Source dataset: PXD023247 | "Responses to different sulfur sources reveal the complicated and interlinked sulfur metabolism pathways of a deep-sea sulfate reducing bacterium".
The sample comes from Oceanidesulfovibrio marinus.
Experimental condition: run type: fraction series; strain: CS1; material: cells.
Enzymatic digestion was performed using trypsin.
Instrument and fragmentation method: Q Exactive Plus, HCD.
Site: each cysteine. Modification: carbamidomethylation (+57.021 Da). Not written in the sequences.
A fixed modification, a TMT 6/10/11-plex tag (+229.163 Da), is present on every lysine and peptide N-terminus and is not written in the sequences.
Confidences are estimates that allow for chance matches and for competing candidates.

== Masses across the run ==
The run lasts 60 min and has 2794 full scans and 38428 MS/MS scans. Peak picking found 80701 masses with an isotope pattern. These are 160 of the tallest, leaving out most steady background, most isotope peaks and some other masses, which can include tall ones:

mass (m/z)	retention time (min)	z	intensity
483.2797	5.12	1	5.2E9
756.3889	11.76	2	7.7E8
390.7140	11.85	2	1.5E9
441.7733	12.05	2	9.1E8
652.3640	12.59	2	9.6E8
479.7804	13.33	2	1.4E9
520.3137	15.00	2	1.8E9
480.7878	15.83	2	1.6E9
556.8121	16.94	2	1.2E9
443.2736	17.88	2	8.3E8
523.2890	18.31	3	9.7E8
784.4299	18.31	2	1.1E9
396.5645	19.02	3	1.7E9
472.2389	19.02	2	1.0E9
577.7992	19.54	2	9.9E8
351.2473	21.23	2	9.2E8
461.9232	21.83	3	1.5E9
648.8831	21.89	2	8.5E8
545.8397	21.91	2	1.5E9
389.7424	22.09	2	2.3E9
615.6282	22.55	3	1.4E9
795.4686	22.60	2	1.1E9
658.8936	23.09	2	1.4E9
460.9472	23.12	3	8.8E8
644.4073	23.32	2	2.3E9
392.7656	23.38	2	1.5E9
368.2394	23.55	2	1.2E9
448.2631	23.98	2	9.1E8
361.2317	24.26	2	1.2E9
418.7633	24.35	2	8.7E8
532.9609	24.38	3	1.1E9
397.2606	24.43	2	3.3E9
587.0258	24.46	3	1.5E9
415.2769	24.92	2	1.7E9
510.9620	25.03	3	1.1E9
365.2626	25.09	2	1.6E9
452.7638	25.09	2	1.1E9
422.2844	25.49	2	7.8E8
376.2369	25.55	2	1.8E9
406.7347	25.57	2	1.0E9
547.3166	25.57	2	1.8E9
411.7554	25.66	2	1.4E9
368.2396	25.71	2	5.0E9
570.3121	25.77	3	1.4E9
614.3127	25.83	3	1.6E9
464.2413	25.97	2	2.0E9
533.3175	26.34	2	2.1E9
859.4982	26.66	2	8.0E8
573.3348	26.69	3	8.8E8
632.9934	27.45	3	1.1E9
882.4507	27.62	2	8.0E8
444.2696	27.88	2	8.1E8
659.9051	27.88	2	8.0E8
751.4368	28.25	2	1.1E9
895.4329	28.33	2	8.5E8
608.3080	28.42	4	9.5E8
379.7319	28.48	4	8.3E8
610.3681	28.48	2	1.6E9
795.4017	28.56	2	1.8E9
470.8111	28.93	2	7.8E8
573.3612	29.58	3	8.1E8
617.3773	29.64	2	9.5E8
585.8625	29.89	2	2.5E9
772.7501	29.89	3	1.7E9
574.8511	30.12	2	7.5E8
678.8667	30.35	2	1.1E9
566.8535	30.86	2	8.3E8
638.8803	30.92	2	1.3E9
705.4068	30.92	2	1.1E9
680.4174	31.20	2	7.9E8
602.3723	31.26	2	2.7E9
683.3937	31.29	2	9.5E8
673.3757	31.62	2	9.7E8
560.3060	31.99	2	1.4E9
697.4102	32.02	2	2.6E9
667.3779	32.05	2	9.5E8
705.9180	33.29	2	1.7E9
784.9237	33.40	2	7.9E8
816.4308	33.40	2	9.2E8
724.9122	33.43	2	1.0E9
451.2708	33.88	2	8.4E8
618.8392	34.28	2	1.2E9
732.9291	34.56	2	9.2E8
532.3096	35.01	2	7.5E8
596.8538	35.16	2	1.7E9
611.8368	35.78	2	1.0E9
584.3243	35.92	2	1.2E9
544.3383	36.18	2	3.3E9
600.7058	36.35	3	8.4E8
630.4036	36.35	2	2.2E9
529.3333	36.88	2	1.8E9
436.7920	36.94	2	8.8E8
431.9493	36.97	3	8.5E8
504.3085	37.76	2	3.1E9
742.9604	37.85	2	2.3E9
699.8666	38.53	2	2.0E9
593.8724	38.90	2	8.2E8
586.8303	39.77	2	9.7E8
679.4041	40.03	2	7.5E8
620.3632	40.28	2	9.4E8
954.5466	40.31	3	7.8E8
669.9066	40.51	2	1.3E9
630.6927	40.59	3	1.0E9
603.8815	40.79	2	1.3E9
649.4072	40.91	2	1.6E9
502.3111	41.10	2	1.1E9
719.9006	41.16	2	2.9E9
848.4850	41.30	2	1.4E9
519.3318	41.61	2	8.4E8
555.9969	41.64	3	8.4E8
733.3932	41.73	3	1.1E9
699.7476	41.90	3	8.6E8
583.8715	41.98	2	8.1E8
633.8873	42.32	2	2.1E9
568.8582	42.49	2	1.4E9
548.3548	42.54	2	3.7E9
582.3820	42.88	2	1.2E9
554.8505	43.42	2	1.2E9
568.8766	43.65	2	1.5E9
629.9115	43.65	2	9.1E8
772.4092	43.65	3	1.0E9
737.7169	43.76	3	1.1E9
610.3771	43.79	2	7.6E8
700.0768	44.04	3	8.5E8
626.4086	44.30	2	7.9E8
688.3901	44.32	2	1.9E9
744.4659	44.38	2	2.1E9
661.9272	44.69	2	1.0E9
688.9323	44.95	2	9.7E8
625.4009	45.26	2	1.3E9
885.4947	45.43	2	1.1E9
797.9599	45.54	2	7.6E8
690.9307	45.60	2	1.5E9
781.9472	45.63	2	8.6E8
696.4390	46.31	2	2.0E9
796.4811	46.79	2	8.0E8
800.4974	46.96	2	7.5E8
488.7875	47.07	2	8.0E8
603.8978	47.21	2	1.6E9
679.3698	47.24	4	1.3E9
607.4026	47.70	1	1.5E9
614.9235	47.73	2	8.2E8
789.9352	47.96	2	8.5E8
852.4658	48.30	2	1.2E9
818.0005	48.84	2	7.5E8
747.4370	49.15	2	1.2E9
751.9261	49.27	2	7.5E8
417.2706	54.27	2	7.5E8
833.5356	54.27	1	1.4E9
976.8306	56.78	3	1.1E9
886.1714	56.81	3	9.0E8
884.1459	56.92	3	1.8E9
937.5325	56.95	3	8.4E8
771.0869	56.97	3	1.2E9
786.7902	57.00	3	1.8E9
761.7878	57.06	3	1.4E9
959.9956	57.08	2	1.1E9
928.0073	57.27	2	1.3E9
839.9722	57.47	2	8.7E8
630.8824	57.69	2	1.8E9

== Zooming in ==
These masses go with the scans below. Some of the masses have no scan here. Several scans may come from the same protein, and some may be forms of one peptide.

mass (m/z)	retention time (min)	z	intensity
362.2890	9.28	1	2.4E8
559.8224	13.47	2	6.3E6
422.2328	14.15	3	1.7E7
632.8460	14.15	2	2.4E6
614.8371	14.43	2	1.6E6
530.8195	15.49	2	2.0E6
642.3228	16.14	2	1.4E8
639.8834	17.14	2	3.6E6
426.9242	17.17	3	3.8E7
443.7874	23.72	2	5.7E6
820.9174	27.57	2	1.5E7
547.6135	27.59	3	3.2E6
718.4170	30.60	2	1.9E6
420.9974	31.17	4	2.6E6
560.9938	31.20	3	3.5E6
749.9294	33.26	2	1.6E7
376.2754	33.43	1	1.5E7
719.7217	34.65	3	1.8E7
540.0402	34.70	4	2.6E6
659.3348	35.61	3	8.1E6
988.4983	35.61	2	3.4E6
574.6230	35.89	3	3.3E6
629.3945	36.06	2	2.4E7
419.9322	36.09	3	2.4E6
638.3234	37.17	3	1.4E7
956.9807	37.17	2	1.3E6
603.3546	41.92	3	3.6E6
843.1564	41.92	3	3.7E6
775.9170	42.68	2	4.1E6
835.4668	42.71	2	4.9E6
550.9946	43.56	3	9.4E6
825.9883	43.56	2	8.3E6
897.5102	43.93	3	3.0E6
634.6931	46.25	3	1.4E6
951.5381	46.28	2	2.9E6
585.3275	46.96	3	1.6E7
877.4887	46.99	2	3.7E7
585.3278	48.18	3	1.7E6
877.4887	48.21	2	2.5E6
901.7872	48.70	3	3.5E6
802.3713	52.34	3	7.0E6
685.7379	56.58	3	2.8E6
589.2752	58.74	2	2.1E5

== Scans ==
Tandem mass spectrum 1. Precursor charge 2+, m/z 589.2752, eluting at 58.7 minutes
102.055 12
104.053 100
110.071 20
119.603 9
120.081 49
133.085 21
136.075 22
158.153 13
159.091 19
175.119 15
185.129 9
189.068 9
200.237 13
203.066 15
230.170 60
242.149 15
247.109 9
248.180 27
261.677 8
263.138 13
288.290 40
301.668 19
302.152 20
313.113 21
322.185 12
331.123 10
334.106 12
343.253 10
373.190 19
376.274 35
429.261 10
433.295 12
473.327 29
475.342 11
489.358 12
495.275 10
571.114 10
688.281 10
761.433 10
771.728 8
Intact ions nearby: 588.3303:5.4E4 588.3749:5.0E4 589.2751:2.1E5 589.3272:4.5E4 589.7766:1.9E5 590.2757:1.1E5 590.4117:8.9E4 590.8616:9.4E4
Labelled peaks: none made
ID: no reliable match

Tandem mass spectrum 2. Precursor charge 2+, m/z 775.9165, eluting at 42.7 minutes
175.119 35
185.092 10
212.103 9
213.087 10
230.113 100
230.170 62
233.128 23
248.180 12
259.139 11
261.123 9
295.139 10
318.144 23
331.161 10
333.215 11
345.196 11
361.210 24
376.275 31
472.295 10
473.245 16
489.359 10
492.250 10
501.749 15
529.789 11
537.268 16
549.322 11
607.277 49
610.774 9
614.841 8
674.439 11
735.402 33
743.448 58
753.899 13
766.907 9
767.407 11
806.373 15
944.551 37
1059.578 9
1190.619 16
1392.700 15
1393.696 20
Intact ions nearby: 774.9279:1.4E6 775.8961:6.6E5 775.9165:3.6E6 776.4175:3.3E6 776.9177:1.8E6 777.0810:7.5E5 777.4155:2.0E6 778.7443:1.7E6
Labelled peaks: 175.119: y1, 944.551: y9, 1059.578: y10, 1190.619: y11, 361.210: b1, 492.250: b2, 607.277: b3, 806.373: b5, 259.139: y2-NH3, 333.215: a1, 766.907: prec-H2O^2, 767.407: prec-NH3^2, 230.170: whole tag
ID: MMDAQITAALTR (good)

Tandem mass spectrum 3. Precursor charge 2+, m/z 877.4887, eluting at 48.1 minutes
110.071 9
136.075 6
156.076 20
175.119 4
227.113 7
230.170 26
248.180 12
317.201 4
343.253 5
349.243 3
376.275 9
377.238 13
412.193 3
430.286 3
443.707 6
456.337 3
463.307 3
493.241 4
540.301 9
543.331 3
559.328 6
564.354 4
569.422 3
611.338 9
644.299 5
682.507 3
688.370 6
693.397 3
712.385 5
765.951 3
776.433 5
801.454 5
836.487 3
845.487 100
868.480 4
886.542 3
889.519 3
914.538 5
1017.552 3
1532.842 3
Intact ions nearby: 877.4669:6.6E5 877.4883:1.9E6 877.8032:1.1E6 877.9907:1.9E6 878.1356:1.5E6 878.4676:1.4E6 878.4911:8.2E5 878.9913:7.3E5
Labelled peaks: 376.275: y1, 463.307: y2, 564.354: y3, 693.397: y4, 317.201: b1, 430.286: b2, 559.328: b3, 688.370: b4, 801.454: b5, 914.538: b6, 776.433: y5-CH4SO, 889.519: y6-CH4SO, 886.542: a6, 845.487: prec-CH4SO^2, 868.480: prec-H2O^2, 230.170: whole tag
ID: SLEEIIM(ox)ETSK (firm)

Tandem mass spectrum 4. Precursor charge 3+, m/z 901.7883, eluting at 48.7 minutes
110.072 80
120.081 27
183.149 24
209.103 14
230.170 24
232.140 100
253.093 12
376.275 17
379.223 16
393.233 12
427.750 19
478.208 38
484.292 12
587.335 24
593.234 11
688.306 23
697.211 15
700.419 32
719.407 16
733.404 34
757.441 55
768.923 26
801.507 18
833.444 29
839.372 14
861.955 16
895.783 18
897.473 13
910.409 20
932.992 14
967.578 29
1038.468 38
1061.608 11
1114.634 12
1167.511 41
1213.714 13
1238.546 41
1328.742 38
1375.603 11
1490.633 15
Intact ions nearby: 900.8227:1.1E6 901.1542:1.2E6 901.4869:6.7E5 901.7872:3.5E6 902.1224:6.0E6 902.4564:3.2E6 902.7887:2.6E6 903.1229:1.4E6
Labelled peaks: 232.140: y2, 478.208: y4, 593.234: y5, 839.372: y7, 910.409: y8, 1038.468: y10, 1167.511: y11, 1238.546: y12, 1375.603: y13, 688.306: y13^2, 1490.633: y14, 587.335: b4, 700.419: b5, 757.441: b6, 967.578: b8, 1213.714: b10, 1328.742: b11, 733.404: b12^2, 768.923: b13^2, 833.444: b14^2, 861.955: b15^2, 897.473: b16^2, 932.992: b17^2, 895.783: prec-H2O^3, 209.103: HA internal, 253.093: DH internal, 110.072: immonium H, 120.081: immonium F, 230.170: whole tag
ID: GVSNIGPIFVDHAEGAAFVDMDGR (firm)

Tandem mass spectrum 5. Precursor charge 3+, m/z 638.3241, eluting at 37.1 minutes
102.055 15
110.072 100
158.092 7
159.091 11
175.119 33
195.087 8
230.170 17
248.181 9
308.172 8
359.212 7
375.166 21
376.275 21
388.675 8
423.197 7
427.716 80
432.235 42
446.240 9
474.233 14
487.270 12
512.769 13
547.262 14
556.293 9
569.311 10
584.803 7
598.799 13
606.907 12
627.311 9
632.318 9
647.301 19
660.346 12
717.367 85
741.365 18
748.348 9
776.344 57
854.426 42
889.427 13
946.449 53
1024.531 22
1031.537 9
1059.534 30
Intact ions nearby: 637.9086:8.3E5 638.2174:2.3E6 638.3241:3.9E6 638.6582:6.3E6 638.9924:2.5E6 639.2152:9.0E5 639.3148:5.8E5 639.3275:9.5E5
Labelled peaks: 175.119: y1, 432.235: y3, 547.262: y4, 660.346: y5, 717.367: y6, 854.426: y7, 427.716: y7^2, 1024.531: y9, 512.769: y9^2, 569.311: y10^2, 359.212: b1, 487.270: b3, 647.301: b4, 776.344: b5, 889.427: b6, 946.449: b7, 1059.534: b8, 598.799: b9^2, 627.311: b10^2, 741.365: b12^2, 158.092: y1-NH3, 748.348: a5, 1031.537: a8, 632.318: prec-H2O^3, 195.087: HG internal, 308.172: GLH internal, 423.197: HGLD internal, 102.055: immonium E, 110.072: immonium H, 159.091: immonium W, 230.170: whole tag
ID: EAGCEIGLHGLDAWR (firm)

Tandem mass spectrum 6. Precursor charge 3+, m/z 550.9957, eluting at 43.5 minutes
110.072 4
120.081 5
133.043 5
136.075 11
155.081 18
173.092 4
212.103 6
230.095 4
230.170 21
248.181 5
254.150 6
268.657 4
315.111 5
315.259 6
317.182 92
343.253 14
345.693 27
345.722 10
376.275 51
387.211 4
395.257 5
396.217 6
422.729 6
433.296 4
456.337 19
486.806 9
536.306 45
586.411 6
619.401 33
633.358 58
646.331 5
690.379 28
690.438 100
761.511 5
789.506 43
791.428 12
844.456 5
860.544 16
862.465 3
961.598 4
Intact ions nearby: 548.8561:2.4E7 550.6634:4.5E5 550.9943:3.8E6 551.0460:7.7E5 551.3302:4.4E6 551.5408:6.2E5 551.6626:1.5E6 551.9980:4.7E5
Labelled peaks: 376.275: y1, 536.306: y2, 268.657: y2^2, 633.358: y3, 317.182: y3^2, 690.379: y4, 345.693: y4^2, 791.428: y5, 396.217: y5^2, 862.465: y6, 343.253: b1, 456.337: b2, 619.401: b3, 690.438: b4, 789.506: b5, 860.544: b6, 961.598: b7, 387.211: y5-H2O^2, 844.456: y6-H2O, 422.729: y6-H2O^2, 315.259: a1, 761.511: a5, 155.081: GP internal, 173.092: AT internal, 315.111: GPC internal, 133.043: immonium C(cam), 136.075: immonium Y, 230.170: whole tag
ID: ILYAVATGPCK (firm)

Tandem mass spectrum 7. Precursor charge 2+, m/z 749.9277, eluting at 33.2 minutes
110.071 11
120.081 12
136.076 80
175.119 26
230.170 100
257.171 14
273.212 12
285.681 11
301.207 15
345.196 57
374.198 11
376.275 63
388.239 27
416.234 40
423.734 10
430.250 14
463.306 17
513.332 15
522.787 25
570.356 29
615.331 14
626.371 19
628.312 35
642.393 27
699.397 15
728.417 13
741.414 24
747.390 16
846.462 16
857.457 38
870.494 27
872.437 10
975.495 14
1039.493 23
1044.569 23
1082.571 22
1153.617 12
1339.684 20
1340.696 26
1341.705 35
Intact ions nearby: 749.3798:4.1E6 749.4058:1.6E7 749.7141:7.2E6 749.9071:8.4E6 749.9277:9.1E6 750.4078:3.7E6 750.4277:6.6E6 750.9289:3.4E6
Labelled peaks: 175.119: y1, 642.393: y6, 301.207: b1, 430.250: b2, 615.331: b4, 728.417: b5, 857.457: b6, 273.212: a1, 741.414: prec-NH3^2, 230.170: whole tag
ID: AENALEPVISAR (firm)

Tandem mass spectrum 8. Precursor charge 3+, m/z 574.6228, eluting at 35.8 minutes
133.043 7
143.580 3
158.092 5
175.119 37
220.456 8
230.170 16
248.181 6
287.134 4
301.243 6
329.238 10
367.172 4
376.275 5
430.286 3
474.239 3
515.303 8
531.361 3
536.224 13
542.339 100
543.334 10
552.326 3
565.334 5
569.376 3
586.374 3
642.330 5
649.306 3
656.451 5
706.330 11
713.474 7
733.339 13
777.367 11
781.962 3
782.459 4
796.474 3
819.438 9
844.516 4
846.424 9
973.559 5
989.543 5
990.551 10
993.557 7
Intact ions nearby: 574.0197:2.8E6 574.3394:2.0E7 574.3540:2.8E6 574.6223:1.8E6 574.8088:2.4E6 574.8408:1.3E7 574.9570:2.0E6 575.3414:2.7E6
Labelled peaks: 175.119: y1, 536.224: y5, 649.306: y6, 706.330: y7, 777.367: y8, 474.239: b2, 733.339: b4, 846.424: b5, 158.092: y1-NH3, 133.043: immonium C(cam), 230.170: whole tag
ID: DEVCLVAGIGCSGR (firm)
Likely co-fragmented peptide: VTIIGMER (2+, m/z 574.34): 430.286: b2, 656.451: b4, 713.474: b5, 819.438: y7, 844.516: b6, 973.559: b7

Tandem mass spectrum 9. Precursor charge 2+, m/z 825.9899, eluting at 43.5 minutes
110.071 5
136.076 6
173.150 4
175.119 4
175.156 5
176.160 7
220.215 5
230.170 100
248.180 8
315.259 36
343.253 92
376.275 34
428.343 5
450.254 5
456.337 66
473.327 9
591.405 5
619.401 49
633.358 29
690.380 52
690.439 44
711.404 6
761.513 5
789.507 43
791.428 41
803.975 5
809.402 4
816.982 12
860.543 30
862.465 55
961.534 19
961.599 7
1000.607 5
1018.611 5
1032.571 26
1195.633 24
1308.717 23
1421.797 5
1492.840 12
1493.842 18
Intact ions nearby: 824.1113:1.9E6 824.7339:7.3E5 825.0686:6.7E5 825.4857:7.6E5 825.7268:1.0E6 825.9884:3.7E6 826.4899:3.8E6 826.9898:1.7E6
Same neutral mass as scan 6, at another charge and at about the same time. Shared peaks include scan 6's b5, b6, b7, y1, y3, y4, y5 and y6.
Labelled peaks: 376.275: y1, 633.358: y3, 690.380: y4, 791.428: y5, 862.465: y6, 961.534: y7, 1032.571: y8, 1195.633: y9, 1308.717: y10, 343.253: b1, 456.337: b2, 619.401: b3, 690.439: b4, 789.507: b5, 860.543: b6, 961.599: b7, 1018.611: b8, 1000.607: b8-H2O, 315.259: a1, 428.343: a2, 591.405: a3, 761.513: a5, 816.982: prec-H2O^2, 136.076: immonium Y, 230.170: whole tag
ID: ILYAVATGPCK (firm)

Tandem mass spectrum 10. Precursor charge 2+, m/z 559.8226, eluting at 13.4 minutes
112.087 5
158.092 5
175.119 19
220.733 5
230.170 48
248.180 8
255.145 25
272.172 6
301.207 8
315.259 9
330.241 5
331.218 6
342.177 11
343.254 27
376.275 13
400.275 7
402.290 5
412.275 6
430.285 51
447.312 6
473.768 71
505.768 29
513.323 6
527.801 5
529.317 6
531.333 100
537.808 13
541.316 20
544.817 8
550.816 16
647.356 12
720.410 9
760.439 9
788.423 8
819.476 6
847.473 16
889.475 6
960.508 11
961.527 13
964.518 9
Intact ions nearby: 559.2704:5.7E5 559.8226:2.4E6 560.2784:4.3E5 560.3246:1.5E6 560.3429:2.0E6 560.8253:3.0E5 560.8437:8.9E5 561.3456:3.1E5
Labelled peaks: 175.119: y1, 272.172: y2, 788.423: y8, 331.218: b1, 647.356: b5, 760.439: b6, 847.473: b7, 158.092: y1-NH3, 255.145: y2-NH3, 342.177: y3-NH3, 819.476: a7, 550.816: prec-H2O^2, 112.087: immonium R-NH3, 230.170: whole tag
ID: TGTASISPR (firm)

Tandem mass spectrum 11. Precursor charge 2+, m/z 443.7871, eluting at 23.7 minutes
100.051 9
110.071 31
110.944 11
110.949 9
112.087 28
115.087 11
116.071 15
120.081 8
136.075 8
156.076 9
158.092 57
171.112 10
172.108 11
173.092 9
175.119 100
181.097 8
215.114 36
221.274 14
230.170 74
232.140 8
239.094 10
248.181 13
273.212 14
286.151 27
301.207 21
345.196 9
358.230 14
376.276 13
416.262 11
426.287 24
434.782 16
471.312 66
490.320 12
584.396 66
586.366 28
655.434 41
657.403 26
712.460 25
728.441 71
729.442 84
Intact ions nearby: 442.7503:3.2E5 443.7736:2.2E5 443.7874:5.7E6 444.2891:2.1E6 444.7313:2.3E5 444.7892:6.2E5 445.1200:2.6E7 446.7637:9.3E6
Labelled peaks: 175.119: y1, 232.140: y2, 416.262: y4, 586.366: y6, 301.207: b1, 358.230: b2, 471.312: b3, 584.396: b4, 655.434: b5, 712.460: b6, 158.092: y1-NH3, 215.114: y2-NH3, 286.151: y3-NH3, 273.212: a1, 434.782: prec-H2O^2, 171.112: GL internal, 112.087: immonium R-NH3, 230.170: whole tag
ID: AGLLAGR (firm)

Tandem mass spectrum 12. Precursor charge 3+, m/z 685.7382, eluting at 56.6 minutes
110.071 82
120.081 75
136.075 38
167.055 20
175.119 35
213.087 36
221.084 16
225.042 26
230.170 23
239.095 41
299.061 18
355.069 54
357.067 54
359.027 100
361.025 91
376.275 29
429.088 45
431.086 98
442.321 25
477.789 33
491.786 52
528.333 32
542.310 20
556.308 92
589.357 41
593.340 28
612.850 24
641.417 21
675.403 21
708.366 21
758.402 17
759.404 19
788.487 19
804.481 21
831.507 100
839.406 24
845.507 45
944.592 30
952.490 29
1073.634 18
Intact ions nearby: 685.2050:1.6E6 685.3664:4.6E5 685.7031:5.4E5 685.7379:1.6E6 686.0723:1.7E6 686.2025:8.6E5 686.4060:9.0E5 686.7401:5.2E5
Labelled peaks: 175.119: y1, 831.507: y7, 944.592: y8, 1073.634: y9, 528.333: b3, 675.403: b4, 788.487: b5, 845.507: b6, 491.786: b7^2, 556.308: b8^2, 612.850: b9^2, 110.071: immonium H, 120.081: immonium F, 136.075: immonium Y, 230.170: whole tag
ID: AVQFLGHELPIYGLLR (firm)

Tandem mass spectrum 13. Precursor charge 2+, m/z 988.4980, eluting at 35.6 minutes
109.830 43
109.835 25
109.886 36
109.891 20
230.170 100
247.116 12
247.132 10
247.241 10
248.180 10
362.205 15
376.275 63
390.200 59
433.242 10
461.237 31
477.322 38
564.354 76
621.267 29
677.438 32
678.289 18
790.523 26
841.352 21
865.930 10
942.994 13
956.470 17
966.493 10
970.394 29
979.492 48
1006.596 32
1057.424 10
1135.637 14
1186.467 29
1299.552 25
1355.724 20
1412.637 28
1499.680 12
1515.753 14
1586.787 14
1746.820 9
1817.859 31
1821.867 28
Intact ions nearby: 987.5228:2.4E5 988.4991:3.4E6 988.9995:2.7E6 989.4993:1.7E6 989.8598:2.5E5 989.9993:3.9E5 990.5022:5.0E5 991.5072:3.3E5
Labelled peaks: 376.275: y1, 477.322: y2, 564.354: y3, 677.438: y4, 790.523: y5, 1006.596: y7, 1135.637: y8, 1355.724: y10, 1515.753: y11, 1586.787: y12, 390.200: b1, 461.237: b2, 621.267: b3, 678.289: b4, 841.352: b5, 970.394: b6, 1057.424: b7, 1186.467: b8, 1299.552: b9, 1412.637: b10, 1499.680: b11, 362.205: a1, 433.242: a2, 979.492: prec-H2O^2, 230.170: whole tag
ID: CACGYESELLSTK (firm)

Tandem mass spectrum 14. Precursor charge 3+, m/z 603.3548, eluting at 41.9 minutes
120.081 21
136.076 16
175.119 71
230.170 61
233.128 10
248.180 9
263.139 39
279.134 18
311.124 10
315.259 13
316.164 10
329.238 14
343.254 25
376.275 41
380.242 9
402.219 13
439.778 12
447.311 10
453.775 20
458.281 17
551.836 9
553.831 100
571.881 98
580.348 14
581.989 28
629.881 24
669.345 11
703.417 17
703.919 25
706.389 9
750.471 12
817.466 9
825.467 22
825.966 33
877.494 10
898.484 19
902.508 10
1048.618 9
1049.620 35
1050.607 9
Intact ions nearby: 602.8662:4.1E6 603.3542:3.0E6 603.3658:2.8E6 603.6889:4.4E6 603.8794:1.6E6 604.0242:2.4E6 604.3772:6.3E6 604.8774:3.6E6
Labelled peaks: 175.119: y1, 706.389: y6, 902.508: y8, 703.919: y10^2, 402.219: b2, 380.242: b3^2, 453.775: b4^2, 551.836: b6^2, 580.348: b7^2, 629.881: b8^2, 703.417: b9^2, 817.466: b11^2, 120.081: immonium F, 230.170: whole tag
ID: GDKFPVGVFVER (firm)

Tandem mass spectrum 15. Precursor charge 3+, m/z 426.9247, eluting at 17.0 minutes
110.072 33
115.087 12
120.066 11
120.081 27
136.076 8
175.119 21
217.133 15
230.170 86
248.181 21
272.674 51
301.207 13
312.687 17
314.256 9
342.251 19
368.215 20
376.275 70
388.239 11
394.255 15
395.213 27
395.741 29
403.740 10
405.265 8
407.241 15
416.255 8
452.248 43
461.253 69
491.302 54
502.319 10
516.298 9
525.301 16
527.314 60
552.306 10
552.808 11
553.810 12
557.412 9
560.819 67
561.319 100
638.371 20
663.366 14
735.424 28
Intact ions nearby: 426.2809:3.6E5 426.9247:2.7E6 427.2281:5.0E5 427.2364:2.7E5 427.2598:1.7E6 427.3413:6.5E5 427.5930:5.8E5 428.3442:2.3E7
Labelled peaks: 376.275: y1, 491.302: y2, 638.371: y3, 735.424: y4, 368.215: y4^2, 301.207: b1, 388.239: b2, 272.674: b3^2, 452.248: b6^2, 527.314: b3-NH3, 312.687: b4-NH3^2, 120.081: immonium F, 230.170: whole tag
ID: ASRPFDK (firm)

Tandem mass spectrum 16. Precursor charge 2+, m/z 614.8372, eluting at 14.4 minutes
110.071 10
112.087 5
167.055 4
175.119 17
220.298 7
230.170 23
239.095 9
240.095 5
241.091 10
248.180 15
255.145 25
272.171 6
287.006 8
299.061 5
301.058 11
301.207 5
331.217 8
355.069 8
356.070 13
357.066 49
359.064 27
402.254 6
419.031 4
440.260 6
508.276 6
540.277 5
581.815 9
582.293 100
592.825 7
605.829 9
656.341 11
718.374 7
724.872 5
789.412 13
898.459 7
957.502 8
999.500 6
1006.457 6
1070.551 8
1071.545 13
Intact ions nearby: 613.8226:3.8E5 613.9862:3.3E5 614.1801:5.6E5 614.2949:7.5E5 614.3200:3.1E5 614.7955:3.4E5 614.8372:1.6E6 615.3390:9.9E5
Labelled peaks: 175.119: y1, 272.171: y2, 440.260: y4, 898.459: y9, 331.217: b1, 402.254: b2, 718.374: b5, 789.412: b6, 957.502: b8, 255.145: y2-NH3, 605.829: prec-H2O^2, 112.087: immonium R-NH3, 230.170: whole tag
ID: TAMGQAPAPR (firm)

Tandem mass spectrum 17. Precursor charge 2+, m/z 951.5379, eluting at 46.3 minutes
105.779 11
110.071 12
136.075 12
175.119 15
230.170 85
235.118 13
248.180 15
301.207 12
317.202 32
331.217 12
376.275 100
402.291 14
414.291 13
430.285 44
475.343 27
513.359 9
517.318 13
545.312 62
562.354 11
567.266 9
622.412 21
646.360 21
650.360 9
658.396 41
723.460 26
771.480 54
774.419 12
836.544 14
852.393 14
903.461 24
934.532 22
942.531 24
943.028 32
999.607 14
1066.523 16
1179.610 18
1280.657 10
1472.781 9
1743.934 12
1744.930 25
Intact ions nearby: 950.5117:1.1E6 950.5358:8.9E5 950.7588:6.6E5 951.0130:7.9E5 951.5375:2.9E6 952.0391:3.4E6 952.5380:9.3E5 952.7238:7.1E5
Labelled peaks: 376.275: y1, 475.343: y2, 622.412: y3, 723.460: y4, 836.544: y5, 999.607: y6, 1472.781: y10, 317.202: b1, 430.285: b2, 517.318: b3, 646.360: b4, 774.419: b5, 903.461: b6, 1066.523: b7, 1179.610: b8, 1280.657: b9, 402.291: a2, 942.531: prec-H2O^2, 943.028: prec-NH3^2, 136.075: immonium Y, 230.170: whole tag
ID: SISEQEYLTFVK (firm)

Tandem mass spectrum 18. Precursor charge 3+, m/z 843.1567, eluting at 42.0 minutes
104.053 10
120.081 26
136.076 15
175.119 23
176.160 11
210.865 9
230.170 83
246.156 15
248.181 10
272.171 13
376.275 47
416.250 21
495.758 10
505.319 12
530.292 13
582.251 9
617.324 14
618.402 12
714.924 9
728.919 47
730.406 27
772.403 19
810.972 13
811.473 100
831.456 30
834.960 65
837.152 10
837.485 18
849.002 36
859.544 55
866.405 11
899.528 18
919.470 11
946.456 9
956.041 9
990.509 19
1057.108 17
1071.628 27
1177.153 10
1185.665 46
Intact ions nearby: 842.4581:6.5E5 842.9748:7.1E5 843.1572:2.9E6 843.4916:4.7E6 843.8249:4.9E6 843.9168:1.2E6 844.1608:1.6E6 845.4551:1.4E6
Labelled peaks: 376.275: y1, 505.319: y2, 618.402: y3, 859.544: y6, 1071.628: y8, 849.002: y13^2, 899.528: y14^2, 416.250: b1, 530.292: b2, 617.324: b3, 730.406: b4, 831.456: b5, 728.919: b10^2, 834.960: b12^2, 837.152: prec-H2O^3, 837.485: prec-NH3^3, 230.170: whole tag
ID: WNSITPGGGKPDGALLEK (firm)

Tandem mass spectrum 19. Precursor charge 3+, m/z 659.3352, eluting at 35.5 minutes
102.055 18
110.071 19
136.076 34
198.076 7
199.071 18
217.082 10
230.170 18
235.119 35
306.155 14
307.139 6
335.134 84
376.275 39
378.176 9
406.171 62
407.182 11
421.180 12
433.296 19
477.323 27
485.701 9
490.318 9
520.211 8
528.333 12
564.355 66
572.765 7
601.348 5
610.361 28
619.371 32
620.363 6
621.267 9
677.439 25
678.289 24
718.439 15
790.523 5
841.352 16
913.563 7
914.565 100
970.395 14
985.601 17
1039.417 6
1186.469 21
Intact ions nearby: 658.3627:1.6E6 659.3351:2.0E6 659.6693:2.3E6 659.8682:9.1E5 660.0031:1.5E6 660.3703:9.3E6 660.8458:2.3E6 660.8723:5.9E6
The same neutral mass as scan 13, in a different charge state and at about the same time. The peaks in common include that scan's b5, b6, b8, y1, y2, y3, y4 and y5.
Labelled peaks: 376.275: y1, 477.323: y2, 564.355: y3, 677.439: y4, 790.523: y5, 621.267: b3, 678.289: b4, 841.352: b5, 970.395: b6, 1186.469: b8, 1039.417: b7-H2O, 102.055: immonium E, 136.076: immonium Y, 230.170: whole tag
ID: CACGYESELLSTK (firm)

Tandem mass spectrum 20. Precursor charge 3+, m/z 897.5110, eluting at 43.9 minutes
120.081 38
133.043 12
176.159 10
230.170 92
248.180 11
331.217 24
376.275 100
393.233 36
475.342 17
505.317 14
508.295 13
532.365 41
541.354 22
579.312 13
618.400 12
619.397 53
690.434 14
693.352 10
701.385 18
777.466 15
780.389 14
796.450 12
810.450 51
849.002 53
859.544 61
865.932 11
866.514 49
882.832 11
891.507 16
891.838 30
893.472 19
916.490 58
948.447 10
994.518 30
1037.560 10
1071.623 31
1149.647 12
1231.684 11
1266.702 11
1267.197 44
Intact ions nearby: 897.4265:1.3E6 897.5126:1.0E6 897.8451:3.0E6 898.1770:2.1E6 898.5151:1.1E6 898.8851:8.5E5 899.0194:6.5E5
Relative to scan 18, the neutral mass is about 163.06 Da heavier. The peaks in common include that scan's y1, y2, y3, y6, y8 and y13^2. Shifted by that mass: scan 18's b1 to 579.312 (b2 here), b2 to 693.352 (b3 here), b3 to 780.389 (b4 here), b4 to 893.472 (b5 here), b5 to 994.518 (b6 here).
Labelled peaks: 376.275: y1, 505.317: y2, 618.400: y3, 859.544: y6, 1071.623: y8, 849.002: y13^2, 1149.647: y18^2, 393.233: b1, 579.312: b2, 693.352: b3, 780.389: b4, 893.472: b5, 994.518: b6, 810.450: b11^2, 916.490: b13^2, 891.507: prec-H2O^3, 891.838: prec-NH3^3, 230.170: whole tag
ID: YWNSITPGGGKPDGALLEK (firm)

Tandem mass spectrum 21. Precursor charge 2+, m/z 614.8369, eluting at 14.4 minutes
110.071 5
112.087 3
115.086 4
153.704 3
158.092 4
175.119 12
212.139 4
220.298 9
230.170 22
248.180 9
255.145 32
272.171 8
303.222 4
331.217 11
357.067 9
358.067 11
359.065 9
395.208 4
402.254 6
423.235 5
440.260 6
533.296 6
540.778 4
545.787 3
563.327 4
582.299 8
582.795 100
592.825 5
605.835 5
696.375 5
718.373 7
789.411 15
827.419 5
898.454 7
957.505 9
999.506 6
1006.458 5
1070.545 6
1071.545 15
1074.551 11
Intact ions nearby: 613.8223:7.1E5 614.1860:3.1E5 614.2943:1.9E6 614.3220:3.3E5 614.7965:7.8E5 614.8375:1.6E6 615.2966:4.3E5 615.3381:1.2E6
The same precursor as scan 16 and at about the same time. Shared peaks include that scan's b2, b5, b6, b8, y1, y2, y4 and y9.
Labelled peaks: 175.119: y1, 272.171: y2, 440.260: y4, 696.375: y7, 827.419: y8, 898.454: y9, 331.217: b1, 402.254: b2, 533.296: b3, 718.373: b5, 789.411: b6, 957.505: b8, 158.092: y1-NH3, 255.145: y2-NH3, 423.235: y4-NH3, 303.222: a1, 605.835: prec-H2O^2, 112.087: immonium R-NH3, 230.170: whole tag
ID: TAMGQAPAPR (firm)

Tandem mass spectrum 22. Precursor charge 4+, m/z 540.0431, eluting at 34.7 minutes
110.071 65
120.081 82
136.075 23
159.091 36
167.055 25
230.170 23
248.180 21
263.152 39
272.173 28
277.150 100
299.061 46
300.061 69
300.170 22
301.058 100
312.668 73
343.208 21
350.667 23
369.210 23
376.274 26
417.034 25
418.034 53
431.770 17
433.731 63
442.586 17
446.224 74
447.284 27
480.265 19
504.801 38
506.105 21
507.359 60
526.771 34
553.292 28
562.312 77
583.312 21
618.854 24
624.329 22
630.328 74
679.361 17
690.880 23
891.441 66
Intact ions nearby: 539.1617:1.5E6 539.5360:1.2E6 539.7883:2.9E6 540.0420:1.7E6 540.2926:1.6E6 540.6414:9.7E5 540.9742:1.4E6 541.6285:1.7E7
Labelled peaks: 376.274: y1, 447.284: y3^2, 504.801: y4^2, 562.312: y5^2, 618.854: y6^2, 690.880: y8^2, 630.328: b4, 891.441: b12^2, 120.081: immonium F, 230.170: whole tag
ID: VN(deam)ADFGSLDDCKK (good)

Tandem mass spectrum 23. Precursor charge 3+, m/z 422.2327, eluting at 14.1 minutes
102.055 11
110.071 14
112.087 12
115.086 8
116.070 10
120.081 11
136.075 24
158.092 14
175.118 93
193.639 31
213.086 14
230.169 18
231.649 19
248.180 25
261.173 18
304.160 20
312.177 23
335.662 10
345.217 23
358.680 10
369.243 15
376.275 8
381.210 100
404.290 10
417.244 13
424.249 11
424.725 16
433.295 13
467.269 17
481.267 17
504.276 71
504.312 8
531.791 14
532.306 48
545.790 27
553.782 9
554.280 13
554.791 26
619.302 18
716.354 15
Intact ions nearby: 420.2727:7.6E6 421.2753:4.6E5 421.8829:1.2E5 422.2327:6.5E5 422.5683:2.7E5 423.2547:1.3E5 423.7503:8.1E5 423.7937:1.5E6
Labelled peaks: 175.118: y1, 304.160: y2, 417.244: y3, 504.276: y4, 619.302: y5, 716.354: y6, 358.680: y6^2, 193.639: b1^2, 381.210: b4^2, 424.725: b5^2, 481.267: b6^2, 545.790: b7^2, 158.092: y1-NH3, 532.306: b2-NH3, 213.086: PD internal, 102.055: immonium E, 112.087: immonium R-NH3, 136.075: immonium Y, 230.169: whole tag
ID: RYPDSLER (firm)

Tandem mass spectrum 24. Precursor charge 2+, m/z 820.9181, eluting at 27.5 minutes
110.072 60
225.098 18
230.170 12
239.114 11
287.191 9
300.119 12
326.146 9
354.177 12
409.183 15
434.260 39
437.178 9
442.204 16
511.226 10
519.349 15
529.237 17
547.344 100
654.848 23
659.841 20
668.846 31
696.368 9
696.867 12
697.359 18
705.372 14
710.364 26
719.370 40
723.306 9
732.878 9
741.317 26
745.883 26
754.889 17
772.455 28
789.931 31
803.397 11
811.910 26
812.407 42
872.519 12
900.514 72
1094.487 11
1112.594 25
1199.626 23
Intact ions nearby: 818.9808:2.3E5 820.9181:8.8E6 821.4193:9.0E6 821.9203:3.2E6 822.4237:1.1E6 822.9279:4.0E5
Labelled peaks: 442.204: y4, 529.237: y5, 741.317: y7, 1094.487: y10, 287.191: b1, 434.260: b2, 547.344: b3, 772.455: b5, 900.514: b6, 1112.594: b8, 1199.626: b9, 668.846: b10^2, 719.370: b11^2, 754.889: b12^2, 511.226: y5-H2O, 723.306: y7-H2O, 659.841: b10-H2O^2, 710.364: b11-H2O^2, 745.883: b12-H2O^2, 519.349: a3, 872.519: a6, 811.910: prec-H2O^2, 812.407: prec-NH3^2, 225.098: SH internal, 239.114: HT internal, 300.119: PDS internal, 326.146: SHT internal, 354.177: PQQ internal, 437.178: PDSH internal, 110.072: immonium H, 230.170: whole tag
ID: GFLPQQPDSHTAN (firm)

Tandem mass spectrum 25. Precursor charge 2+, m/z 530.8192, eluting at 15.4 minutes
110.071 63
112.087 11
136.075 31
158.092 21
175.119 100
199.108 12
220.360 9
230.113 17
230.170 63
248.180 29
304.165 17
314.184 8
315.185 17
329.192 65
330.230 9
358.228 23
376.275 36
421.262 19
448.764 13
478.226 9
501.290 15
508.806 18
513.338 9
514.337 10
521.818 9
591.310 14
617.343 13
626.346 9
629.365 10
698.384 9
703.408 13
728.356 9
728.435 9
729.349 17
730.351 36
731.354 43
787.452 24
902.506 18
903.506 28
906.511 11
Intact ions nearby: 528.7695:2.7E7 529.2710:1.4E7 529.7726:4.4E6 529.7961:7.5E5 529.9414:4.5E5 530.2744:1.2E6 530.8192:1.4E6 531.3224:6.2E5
Labelled peaks: 175.119: y1, 703.408: y7, 358.228: b1, 617.343: b4, 787.452: b6, 158.092: y1-NH3, 314.184: y3-NH3, 330.230: a1, 521.818: prec-H2O^2, 112.087: immonium R-NH3, 230.170: whole tag
ID: QTGTLGVR (firm)

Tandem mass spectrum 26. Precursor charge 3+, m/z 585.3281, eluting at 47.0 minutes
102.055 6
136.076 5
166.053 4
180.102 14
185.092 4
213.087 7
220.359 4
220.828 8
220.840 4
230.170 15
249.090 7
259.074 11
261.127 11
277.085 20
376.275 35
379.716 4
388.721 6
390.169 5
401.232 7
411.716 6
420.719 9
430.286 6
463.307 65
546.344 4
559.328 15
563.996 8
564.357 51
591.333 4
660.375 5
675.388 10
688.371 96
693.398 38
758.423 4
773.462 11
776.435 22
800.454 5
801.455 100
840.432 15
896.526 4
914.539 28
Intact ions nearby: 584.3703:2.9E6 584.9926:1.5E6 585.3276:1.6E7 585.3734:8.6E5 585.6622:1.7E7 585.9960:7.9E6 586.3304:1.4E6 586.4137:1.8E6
The same neutral mass as scan 3, at another charge. The peaks in common include that scan's b3, b4, b5, b6, y1, y2, y3 and y4.
Labelled peaks: 376.275: y1, 463.307: y2, 564.357: y3, 693.398: y4, 840.432: y5, 420.719: y5^2, 430.286: b2, 559.328: b3, 688.371: b4, 801.455: b5, 914.539: b6, 546.344: y3-H2O, 675.388: y4-H2O, 776.435: y5-CH4SO, 388.721: y5-CH4SO^2, 411.716: y5-H2O^2, 896.526: b6-H2O, 660.375: a4, 773.462: a5, 563.996: prec-CH4SO^3, 249.090: M(ox)E-CO internal, 259.074: M(ox)E-H2O internal, 261.127: IM(ox) internal, 277.085: M(ox)E internal, 390.169: IM(ox)E internal, 102.055: immonium E, 230.170: whole tag
ID: SLEEIIM(ox)ETSK (firm)

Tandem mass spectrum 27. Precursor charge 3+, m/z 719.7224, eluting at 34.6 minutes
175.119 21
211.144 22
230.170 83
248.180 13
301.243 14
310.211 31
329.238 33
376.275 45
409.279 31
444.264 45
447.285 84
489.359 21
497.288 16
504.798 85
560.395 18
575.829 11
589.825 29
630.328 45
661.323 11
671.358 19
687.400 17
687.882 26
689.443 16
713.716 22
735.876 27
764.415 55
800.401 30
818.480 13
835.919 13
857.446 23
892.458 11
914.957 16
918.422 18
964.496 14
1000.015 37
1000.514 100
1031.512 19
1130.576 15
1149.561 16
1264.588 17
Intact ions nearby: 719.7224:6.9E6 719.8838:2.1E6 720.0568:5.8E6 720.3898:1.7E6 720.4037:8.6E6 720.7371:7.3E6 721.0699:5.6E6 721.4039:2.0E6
The same neutral mass as scan 22, in a different charge state and at about the same time. The peaks in common include scan 22's b4, y1, y3^2 and y4^2.
Labelled peaks: 376.275: y1, 447.285: y3^2, 504.798: y4^2, 764.415: y9^2, 857.446: y11^2, 914.957: y12^2, 329.238: b1, 444.264: b2, 630.328: b4, 1149.561: b9, 1264.588: b10, 497.288: b3-H2O, 301.243: a1, 713.716: prec-H2O^3, 230.170: whole tag
ID: VN(deam)ADFGSLDDCKK (firm)

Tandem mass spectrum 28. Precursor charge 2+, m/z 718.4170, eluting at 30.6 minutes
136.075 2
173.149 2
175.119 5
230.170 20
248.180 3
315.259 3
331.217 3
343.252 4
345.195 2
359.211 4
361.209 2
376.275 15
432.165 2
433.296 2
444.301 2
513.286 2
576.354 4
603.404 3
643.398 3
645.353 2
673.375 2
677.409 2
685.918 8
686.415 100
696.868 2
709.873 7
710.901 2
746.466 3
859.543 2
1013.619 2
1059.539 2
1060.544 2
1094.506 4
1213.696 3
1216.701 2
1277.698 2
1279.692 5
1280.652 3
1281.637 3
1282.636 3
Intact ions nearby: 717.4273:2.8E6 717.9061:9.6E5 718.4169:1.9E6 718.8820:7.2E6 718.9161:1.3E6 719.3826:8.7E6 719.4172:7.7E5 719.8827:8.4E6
Labelled peaks: 376.275: y1, 576.354: y3, 746.466: y5, 859.543: y6, 359.211: b1, 1060.544: b8, 1013.619: y8-CH4SO, 513.286: b3-CH4SO, 331.217: a1, 686.415: prec-CH4SO^2, 230.170: whole tag
ID: EM(ox)ALGLAEK (good)

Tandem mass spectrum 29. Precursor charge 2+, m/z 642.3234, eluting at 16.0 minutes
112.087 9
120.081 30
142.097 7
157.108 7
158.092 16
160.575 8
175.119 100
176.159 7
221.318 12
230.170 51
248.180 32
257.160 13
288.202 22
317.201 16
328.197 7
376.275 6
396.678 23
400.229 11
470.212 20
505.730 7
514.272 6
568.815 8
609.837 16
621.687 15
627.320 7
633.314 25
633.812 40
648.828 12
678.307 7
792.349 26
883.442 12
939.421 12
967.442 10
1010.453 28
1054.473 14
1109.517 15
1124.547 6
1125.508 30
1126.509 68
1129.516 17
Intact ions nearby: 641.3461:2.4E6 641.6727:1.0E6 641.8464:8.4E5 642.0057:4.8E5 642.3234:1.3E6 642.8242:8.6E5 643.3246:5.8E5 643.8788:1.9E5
Labelled peaks: 175.119: y1, 967.442: y8, 317.201: b1, 678.307: b4, 792.349: b5, 939.421: b6, 1010.453: b7, 1109.517: b8, 157.108: y1-H2O, 158.092: y1-NH3, 257.160: y2-NH3, 328.197: y3-NH3, 633.314: prec-H2O^2, 633.812: prec-NH3^2, 112.087: immonium R-NH3, 120.081: immonium F, 230.170: whole tag
ID: SSCNNFAVR (firm)

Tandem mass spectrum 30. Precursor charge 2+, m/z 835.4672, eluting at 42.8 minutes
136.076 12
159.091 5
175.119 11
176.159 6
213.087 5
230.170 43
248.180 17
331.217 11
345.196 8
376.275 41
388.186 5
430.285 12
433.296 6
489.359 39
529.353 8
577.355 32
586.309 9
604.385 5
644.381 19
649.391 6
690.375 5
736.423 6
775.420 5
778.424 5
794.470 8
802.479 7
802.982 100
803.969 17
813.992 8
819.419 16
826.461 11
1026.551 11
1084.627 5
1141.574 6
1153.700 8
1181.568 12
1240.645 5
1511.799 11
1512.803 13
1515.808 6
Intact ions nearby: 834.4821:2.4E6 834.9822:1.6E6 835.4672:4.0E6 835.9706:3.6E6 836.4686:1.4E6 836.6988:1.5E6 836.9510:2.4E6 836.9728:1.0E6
Labelled peaks: 376.275: y1, 489.359: y2, 604.385: y3, 1026.551: y6, 1141.574: y7, 1240.645: y8, 331.217: b1, 430.285: b2, 529.353: b3, 644.381: b4, 775.420: b5, 1181.568: b8, 826.461: prec-H2O^2, 136.076: immonium Y, 230.170: whole tag
ID: TVVDMYQDLK (firm)

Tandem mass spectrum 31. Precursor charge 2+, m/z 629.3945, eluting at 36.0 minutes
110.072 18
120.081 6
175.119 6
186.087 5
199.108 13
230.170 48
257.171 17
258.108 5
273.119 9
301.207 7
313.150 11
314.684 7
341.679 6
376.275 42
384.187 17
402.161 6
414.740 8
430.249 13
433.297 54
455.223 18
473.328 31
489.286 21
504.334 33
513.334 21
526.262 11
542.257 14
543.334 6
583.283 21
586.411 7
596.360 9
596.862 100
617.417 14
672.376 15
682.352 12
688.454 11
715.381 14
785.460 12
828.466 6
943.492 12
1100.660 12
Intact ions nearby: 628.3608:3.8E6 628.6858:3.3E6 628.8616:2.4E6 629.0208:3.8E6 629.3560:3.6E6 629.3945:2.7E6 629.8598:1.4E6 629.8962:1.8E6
Labelled peaks: 376.275: y1, 473.328: y2, 586.411: y3, 301.207: b1, 430.249: b2, 543.334: b3, 672.376: b4, 785.460: b5, 230.170: whole tag
ID: AEIELPK (firm)

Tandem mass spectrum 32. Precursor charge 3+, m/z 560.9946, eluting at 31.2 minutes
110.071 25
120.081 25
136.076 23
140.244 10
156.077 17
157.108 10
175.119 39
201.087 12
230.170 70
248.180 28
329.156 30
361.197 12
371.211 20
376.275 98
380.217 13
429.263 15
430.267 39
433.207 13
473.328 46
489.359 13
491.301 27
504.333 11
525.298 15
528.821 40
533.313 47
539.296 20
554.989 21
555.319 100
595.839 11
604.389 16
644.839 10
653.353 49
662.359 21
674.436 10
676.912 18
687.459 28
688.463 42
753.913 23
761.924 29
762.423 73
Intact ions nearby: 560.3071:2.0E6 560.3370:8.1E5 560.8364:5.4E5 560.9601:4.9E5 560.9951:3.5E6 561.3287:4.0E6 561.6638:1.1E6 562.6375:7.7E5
Labelled peaks: 376.275: y1, 491.301: y2, 604.389: y3, 361.197: b4^2, 539.296: b8^2, 595.839: b9^2, 653.353: b10^2, 644.839: b10-NH3^2, 554.989: prec-H2O^3, 555.319: prec-NH3^3, 136.076: immonium Y, 230.170: whole tag
ID: RGDYVSGLLDK (good)

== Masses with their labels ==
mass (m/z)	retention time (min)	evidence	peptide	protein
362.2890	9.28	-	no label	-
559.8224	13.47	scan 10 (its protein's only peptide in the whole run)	TGTASISPR	rRNA adenine dimethylase (A0ABX6NFS8) (rests on one peptide)
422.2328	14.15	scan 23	RYPDSLER	SagB/ThcOx family dehydrogenase (A0ABX6NFF8)
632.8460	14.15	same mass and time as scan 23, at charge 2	RYPDSLER	SagB/ThcOx family dehydrogenase (A0ABX6NFF8)
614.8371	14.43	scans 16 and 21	TAMGQAPAPR	Nodulation protein B (A0ABX6NCE9)
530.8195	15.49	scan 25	QTGTLGVR	Efflux RND transporter periplasmic adaptor subunit (A0A6P1ZHR5)
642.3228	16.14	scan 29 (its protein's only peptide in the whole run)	SSCNNFAVR	Cysteine rich repeat-containing protein (A0A6P1ZHM9) (rests on one peptide)
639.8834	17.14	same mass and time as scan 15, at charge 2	ASRPFDK	fabF
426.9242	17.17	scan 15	ASRPFDK	fabF
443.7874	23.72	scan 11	AGLLAGR	SagB/ThcOx family dehydrogenase (A0ABX6NFF8)
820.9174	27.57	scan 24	GFLPQQPDSHTAN	SagB/ThcOx family dehydrogenase (A0ABX6NFF8)
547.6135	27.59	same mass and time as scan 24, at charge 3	GFLPQQPDSHTAN	SagB/ThcOx family dehydrogenase (A0ABX6NFF8)
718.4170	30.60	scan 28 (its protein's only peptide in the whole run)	EM(ox)ALGLAEK	khpB (rests on one peptide)
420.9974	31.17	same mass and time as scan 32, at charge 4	RGDYVSGLLDK	Superoxide dismutase (A0ABX6NL54)
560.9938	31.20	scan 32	RGDYVSGLLDK	Superoxide dismutase (A0ABX6NL54)
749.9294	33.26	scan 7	AENALEPVISAR	Superoxide dismutase (A0ABX6NL54)
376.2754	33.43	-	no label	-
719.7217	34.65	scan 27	VN(deam)ADFGSLDDCKK	Superoxide dismutase (A0ABX6NL54)
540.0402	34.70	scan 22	VN(deam)ADFGSLDDCKK	Superoxide dismutase (A0ABX6NL54)
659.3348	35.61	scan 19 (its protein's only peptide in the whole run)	CACGYESELLSTK	rpmE (rests on one peptide)
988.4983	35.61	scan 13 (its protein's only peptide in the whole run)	CACGYESELLSTK	rpmE (rests on one peptide)
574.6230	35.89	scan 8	DEVCLVAGIGCSGR	2-oxoacid:ferredoxin oxidoreductase subunit beta (A0A6P1ZIK0)
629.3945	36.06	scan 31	AEIELPK	Superoxide dismutase (A0ABX6NL54)
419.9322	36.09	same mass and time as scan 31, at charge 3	AEIELPK	Superoxide dismutase (A0ABX6NL54)
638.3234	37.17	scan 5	EAGCEIGLHGLDAWR	Nodulation protein B (A0ABX6NCE9)
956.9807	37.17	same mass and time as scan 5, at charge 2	EAGCEIGLHGLDAWR	Nodulation protein B (A0ABX6NCE9)
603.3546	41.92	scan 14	GDKFPVGVFVER	2-oxoacid:ferredoxin oxidoreductase subunit beta (A0A6P1ZIK0)
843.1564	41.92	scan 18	WNSITPGGGKPDGALLEK	Superoxide dismutase (A0ABX6NL54)
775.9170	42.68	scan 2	MMDAQITAALTR	2-oxoacid:ferredoxin oxidoreductase subunit beta (A0A6P1ZIK0)
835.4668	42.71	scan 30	TVVDMYQDLK	2-oxoacid:ferredoxin oxidoreductase subunit beta (A0A6P1ZIK0)
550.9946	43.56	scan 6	ILYAVATGPCK	SagB/ThcOx family dehydrogenase (A0ABX6NFF8)
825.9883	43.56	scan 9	ILYAVATGPCK	SagB/ThcOx family dehydrogenase (A0ABX6NFF8)
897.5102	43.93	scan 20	YWNSITPGGGKPDGALLEK	Superoxide dismutase (A0ABX6NL54)
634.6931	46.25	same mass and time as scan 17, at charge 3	SISEQEYLTFVK	Efflux RND transporter periplasmic adaptor subunit (A0A6P1ZHR5)
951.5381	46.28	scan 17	SISEQEYLTFVK	Efflux RND transporter periplasmic adaptor subunit (A0A6P1ZHR5)
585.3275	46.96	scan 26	SLEEIIM(ox)ETSK	Superoxide dismutase (A0ABX6NL54)
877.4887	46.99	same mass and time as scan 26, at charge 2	SLEEIIM(ox)ETSK	Superoxide dismutase (A0ABX6NL54)
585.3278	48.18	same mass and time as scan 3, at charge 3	SLEEIIM(ox)ETSK	Superoxide dismutase (A0ABX6NL54)
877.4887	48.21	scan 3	SLEEIIM(ox)ETSK	Superoxide dismutase (A0ABX6NL54)
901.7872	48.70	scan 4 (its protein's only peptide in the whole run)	GVSNIGPIFVDHAEGAAFVDMDGR	gabT (rests on one peptide)
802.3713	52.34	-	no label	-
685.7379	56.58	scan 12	AVQFLGHELPIYGLLR	Nodulation protein B (A0ABX6NCE9)
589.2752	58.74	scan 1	no label	-

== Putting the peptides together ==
- Scans 2, 8, 14 and 30: 4 peptides of 2-oxoacid:ferredoxin oxidoreductase subunit beta (DQK91_11440, A0A6P1ZIK0). These scans cover residues 47-60, 183-194, 218-227 and 245-256 of its 279 residues.
- Scans 3, 7, 18, 20, 22, 26, 27, 31 and 32: 7 peptides of Superoxide dismutase (E8L03_16435, A0ABX6NL54). These scans cover residues 42-48, 52-63, 93-103, 123-154 and 215-225 of its 239 residues.
- Scans 5, 12, 16 and 21: 3 peptides of Nodulation protein B (E8L03_01855, A0ABX6NCE9). These scans cover residues 73-88, 301-315 and 513-522 of its 531 residues.
- Scans 6, 9, 11, 23 and 24: 4 peptides of SagB/ThcOx family dehydrogenase (E8L03_08870, A0ABX6NFF8). These scans cover residues 33-40, 341-353, 456-462 and 507-517 of its 519 residues.
- Scans 17 and 25: 2 peptides of Efflux RND transporter periplasmic adaptor subunit (DQK91_15645, A0A6P1ZHR5). These scans cover residues 231-242 and 280-287 of its 420 residues.